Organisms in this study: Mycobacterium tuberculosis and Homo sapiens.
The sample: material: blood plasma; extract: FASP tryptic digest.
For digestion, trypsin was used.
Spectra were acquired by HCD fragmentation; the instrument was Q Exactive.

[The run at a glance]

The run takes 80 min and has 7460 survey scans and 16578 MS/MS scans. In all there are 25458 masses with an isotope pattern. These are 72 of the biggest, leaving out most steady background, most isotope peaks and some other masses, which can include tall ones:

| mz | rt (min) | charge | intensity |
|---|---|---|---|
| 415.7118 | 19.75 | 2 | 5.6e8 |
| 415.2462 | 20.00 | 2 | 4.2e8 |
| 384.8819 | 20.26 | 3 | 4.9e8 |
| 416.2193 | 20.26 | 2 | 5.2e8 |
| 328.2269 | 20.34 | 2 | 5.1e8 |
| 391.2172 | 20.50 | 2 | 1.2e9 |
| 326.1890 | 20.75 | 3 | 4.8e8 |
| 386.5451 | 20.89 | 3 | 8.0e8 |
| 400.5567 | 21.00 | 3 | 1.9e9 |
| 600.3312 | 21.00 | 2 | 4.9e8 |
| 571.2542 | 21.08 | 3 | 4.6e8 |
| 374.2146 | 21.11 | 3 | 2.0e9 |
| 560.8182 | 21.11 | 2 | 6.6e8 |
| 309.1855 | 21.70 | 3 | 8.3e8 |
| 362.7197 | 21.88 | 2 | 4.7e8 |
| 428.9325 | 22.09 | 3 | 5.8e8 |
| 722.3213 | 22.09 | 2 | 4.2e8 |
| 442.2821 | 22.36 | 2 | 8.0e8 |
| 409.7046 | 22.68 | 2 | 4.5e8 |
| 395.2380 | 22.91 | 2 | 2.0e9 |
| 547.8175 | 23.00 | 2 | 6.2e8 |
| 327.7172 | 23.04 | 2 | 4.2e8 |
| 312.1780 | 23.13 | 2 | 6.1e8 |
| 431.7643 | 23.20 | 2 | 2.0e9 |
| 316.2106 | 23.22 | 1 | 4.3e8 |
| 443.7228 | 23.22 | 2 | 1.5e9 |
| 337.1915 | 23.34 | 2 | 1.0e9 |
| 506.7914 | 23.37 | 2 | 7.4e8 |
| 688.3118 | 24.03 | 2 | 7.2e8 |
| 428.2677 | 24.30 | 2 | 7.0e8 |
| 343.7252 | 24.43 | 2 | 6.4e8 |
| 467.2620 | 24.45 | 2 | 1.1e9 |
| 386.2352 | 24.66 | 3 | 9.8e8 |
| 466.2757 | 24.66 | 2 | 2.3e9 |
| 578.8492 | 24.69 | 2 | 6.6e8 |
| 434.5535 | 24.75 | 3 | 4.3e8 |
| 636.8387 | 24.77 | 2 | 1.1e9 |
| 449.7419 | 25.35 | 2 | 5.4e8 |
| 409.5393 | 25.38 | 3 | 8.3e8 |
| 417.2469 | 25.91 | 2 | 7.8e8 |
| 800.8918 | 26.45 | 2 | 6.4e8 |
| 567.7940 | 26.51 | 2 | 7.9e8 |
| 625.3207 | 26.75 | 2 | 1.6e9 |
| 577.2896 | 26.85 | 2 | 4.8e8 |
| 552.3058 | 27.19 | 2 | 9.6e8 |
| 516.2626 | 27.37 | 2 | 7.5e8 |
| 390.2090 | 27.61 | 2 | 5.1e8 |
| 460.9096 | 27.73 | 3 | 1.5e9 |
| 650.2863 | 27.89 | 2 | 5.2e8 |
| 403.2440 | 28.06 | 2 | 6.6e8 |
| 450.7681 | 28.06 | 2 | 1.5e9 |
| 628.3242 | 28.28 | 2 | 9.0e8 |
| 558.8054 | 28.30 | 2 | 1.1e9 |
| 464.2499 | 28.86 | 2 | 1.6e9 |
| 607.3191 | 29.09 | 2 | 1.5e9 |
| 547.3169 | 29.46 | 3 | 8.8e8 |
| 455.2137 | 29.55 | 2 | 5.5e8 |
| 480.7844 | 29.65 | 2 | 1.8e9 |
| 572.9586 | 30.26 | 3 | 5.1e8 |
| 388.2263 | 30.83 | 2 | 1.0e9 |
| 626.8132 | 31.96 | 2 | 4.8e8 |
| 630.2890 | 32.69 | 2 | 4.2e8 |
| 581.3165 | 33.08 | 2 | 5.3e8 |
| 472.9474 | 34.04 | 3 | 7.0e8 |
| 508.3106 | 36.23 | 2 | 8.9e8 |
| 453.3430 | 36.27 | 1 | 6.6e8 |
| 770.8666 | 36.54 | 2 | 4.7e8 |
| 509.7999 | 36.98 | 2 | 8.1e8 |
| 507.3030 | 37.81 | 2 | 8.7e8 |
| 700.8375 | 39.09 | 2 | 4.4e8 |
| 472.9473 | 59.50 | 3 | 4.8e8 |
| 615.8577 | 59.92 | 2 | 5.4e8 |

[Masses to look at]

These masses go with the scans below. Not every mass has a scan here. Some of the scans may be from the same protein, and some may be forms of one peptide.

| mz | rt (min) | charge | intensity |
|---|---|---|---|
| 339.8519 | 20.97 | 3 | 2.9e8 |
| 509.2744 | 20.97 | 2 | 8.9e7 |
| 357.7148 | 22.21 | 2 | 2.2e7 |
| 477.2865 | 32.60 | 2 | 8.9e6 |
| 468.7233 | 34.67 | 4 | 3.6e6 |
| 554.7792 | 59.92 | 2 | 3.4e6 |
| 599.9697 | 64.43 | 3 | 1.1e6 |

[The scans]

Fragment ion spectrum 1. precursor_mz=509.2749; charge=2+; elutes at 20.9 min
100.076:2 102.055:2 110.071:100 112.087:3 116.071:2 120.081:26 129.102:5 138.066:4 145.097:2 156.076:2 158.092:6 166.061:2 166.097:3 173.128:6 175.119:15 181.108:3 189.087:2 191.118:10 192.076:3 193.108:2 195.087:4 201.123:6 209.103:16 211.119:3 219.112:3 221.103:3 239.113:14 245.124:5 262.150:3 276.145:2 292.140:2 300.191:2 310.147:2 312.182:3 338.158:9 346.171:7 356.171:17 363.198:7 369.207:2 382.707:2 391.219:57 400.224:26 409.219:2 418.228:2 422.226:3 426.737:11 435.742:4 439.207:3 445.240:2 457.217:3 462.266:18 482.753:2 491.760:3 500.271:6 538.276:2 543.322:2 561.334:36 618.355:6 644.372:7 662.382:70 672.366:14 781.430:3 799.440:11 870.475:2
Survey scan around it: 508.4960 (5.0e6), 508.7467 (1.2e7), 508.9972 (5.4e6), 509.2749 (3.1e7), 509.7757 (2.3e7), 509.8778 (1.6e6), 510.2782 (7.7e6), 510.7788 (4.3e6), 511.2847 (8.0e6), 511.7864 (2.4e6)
Rank 1: FAHTVVTSR (confidence 99%)
Protein: Inter-alpha-trypsin inhibitor heavy chain H4 (ITIH4, Q14624)
Assignments: Imm-H (110.071) | Imm-R-NH3 (112.087) | Imm-F (120.081) | y1-NH3 (158.092) | int(TV-CO) (173.128) | y1 (175.119) | int(AH-CO) (181.108) | int(TS) (189.087) | a2 (191.118) | int(TV) (201.123) | int(AH) (209.103) | int(HT-CO) (211.119) | b2 (219.112) | int(HT-H2O) (221.103) | int(HT) (239.113) | y2-NH3 (245.124) | y2 (262.150) | int(TVV) (300.191) | b3-H2O (338.158) | y3-NH3 (346.171) | b3 (356.171) | y3 (363.198) | y7-H2O^2 (391.219) | y7^2 (400.224) | int(AHTV) (409.219) | y8-H2O^2 (426.737) | y8^2 (435.742) | b4-H2O (439.207) | y4-NH3 (445.240) | b4 (457.217) | y4 (462.266) | precursor-H2O^2 (500.271) | b5-H2O (538.276) | y5-H2O (543.322) | y5 (561.334) | y6-H2O (644.372) | y6 (662.382) | y7-H2O (781.430) | y7 (799.440) | y8 (870.475)

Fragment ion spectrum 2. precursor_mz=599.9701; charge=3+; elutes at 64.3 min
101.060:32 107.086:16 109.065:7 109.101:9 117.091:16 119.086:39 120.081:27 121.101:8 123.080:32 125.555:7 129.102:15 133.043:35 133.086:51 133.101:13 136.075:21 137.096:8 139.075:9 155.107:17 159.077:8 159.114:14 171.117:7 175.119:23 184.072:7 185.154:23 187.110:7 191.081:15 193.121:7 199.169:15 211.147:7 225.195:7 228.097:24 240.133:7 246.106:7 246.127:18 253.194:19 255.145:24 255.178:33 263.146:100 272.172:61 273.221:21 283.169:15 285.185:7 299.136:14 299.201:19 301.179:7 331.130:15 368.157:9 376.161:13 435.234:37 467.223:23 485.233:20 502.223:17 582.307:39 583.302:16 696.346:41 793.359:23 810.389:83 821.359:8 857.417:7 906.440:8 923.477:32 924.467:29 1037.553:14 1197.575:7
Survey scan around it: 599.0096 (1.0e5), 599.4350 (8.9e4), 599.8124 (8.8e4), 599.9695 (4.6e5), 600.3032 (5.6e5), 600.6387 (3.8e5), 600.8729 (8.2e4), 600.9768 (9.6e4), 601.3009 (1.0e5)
Rank 1: SGTASVVC[Carbamidomethyl]LLNNFYPR (confidence 99%)
Protein: Immunoglobulin kappa light chain (P0DOX7) (or a close relative)
Assignments: Imm-F (120.081) | Imm-C(cam) (133.043) | Imm-Y (136.075) | y1 (175.119) | b3-H2O (228.097) | b3 (246.106) | y2-NH3 (255.145) | y2 (272.172) | b4-H2O (299.136) | int(NNF) (376.161) | y3 (435.234) | b6-H2O (485.233) | y4 (582.307) | y5 (696.346) | y6-NH3 (793.359) | y6 (810.389) | b9-H2O (857.417) | y7-NH3 (906.440) | y7 (923.477)

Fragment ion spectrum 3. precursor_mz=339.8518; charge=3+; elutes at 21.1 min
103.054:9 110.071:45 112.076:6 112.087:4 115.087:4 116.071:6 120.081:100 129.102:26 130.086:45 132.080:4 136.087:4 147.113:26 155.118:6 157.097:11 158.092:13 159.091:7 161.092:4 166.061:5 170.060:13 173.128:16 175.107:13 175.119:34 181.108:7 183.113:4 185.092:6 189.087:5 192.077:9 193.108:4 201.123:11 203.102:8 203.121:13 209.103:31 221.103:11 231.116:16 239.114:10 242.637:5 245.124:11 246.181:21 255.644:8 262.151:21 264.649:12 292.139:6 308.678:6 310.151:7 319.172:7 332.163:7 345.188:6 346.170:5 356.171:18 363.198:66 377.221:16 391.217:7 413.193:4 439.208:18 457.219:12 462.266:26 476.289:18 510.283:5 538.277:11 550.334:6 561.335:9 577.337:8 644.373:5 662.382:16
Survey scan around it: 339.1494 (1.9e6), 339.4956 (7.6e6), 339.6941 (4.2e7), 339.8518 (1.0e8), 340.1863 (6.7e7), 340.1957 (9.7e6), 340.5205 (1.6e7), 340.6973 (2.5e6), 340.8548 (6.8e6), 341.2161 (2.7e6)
The same neutral mass as scan 1, at another charge and at about the same time. Recurring here: scan 1's b3, b4, y1, y2, y3, y4, y5 and y6.
Rank 1: FAHTVVTSR (confidence 90%)
Protein: Inter-alpha-trypsin inhibitor heavy chain H4 (ITIH4, Q14624)
Assignments: Imm-H (110.071) | Imm-R-NH3 (112.087) | Imm-F (120.081) | y1-NH3 (158.092) | int(TS-CO) (161.092) | int(TV-CO) (173.128) | y1 (175.119) | int(AH-CO) (181.108) | int(TV-H2O) (183.113) | int(TS) (189.087) | int(TV) (201.123) | int(AH) (209.103) | int(HT-H2O) (221.103) | int(HT) (239.114) | y2-NH3 (245.124) | y2 (262.151) | int(AHT-H2O) (292.139) | int(AHT) (310.151) | y3-H2O (345.188) | y3-NH3 (346.170) | b3 (356.171) | y3 (363.198) | y7-H2O^2 (391.217) | b4-H2O (439.208) | b4 (457.219) | y4 (462.266) | b5-H2O (538.277) | y5 (561.335) | y6-H2O (644.373) | y6 (662.382)

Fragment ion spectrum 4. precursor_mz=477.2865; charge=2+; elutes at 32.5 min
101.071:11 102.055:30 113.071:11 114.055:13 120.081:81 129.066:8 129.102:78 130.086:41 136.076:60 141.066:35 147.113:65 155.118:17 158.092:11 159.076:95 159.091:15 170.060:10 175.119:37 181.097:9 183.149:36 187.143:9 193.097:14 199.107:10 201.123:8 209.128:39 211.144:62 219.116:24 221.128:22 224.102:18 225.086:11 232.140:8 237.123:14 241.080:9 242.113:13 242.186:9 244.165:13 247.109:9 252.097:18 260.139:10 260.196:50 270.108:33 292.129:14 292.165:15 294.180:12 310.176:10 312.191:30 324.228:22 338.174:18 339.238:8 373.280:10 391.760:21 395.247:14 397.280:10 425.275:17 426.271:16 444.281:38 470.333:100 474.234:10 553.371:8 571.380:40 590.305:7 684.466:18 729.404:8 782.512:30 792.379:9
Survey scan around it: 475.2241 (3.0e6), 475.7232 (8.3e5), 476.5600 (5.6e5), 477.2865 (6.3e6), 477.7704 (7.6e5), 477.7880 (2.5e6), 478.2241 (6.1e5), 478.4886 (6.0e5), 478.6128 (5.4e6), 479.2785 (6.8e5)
Rank 1: GTEVPPLIK (confidence 99%)
Protein: Matrix-remodeling-associated protein 5 (MXRA5, Q9NR99)
Assignments: Imm-E (102.055) | y1-H2O (129.102) | y1-NH3 (130.086) | b2-H2O (141.066) | y1 (147.113) | b2 (159.076) | y2-H2O (242.186) | y2 (260.196) | b3-H2O (270.108) | int(VPP) (294.180) | int(PLI) (324.228) | y3 (373.280) | y4 (470.333)

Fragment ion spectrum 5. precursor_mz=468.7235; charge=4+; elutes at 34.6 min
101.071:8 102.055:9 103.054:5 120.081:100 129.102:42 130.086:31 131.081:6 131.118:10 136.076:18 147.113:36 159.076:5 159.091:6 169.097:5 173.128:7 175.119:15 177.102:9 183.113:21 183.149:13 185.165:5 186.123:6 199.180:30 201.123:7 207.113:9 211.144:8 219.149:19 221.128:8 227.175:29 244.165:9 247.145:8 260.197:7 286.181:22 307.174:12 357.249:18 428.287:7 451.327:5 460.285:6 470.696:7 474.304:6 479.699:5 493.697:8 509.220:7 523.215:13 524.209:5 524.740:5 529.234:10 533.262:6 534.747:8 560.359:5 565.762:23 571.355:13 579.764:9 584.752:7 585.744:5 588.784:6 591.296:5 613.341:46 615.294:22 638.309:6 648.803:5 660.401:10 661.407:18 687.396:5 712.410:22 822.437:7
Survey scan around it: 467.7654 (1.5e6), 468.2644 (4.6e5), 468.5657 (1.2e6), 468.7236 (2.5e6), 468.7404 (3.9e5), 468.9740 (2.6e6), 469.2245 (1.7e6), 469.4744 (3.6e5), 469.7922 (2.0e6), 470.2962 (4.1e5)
Rank 1: unassigned

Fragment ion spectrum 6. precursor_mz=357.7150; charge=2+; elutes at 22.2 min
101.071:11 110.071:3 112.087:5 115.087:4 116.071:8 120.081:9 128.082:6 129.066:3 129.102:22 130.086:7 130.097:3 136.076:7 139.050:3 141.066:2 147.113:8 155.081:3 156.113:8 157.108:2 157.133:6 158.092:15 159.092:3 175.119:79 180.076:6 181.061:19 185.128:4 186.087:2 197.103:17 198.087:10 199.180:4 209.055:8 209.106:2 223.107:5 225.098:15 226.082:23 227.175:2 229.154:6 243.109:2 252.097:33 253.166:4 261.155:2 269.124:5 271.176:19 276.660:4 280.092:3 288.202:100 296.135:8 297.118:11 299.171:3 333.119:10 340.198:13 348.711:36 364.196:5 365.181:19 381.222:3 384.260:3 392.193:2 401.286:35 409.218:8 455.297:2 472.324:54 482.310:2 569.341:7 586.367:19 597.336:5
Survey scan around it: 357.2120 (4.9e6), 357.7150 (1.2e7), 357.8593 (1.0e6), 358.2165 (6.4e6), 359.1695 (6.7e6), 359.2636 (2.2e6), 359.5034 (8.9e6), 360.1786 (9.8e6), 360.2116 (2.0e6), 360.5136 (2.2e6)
Rank 1: AGNAILR (confidence 99%)
Protein: Neutrophil gelatinase-associated lipocalin (LCN2, P80188)
Assignments: a2 (101.071) | Imm-R-NH3 (112.087) | b2 (129.066) | y1-H2O (157.108) | int(AI-CO) (157.133) | y1-NH3 (158.092) | y1 (175.119) | int(AI) (185.128) | int(NA) (186.087) | int(IL-CO) (199.180) | b3-H2O (225.098) | b3-NH3 (226.082) | int(IL) (227.175) | b3 (243.109) | y2-NH3 (271.176) | y2 (288.202) | b4-H2O (296.135) | b4-NH3 (297.118) | int(NAI) (299.171) | precursor-H2O^2 (348.711) | y3-NH3 (384.260) | y3 (401.286) | b5-H2O (409.218) | y4-NH3 (455.297) | y4 (472.324) | y5-NH3 (569.341) | y5 (586.367)

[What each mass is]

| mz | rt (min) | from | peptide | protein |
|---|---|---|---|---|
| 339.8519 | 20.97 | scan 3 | FAHTVVTSR | ITIH4 |
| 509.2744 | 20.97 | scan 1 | FAHTVVTSR | ITIH4 |
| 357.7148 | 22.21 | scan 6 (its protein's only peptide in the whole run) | AGNAILR | LCN2 (rests on one peptide) |
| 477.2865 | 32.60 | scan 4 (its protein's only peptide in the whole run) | GTEVPPLIK | MXRA5 (rests on one peptide) |
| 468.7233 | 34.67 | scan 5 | unknown | - |
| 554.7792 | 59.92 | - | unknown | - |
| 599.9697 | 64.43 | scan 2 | SGTASVVC[Carbamidomethyl]LLNNFYPR | Immunoglobulin kappa light chain (P0DOX7) (or a close relative) |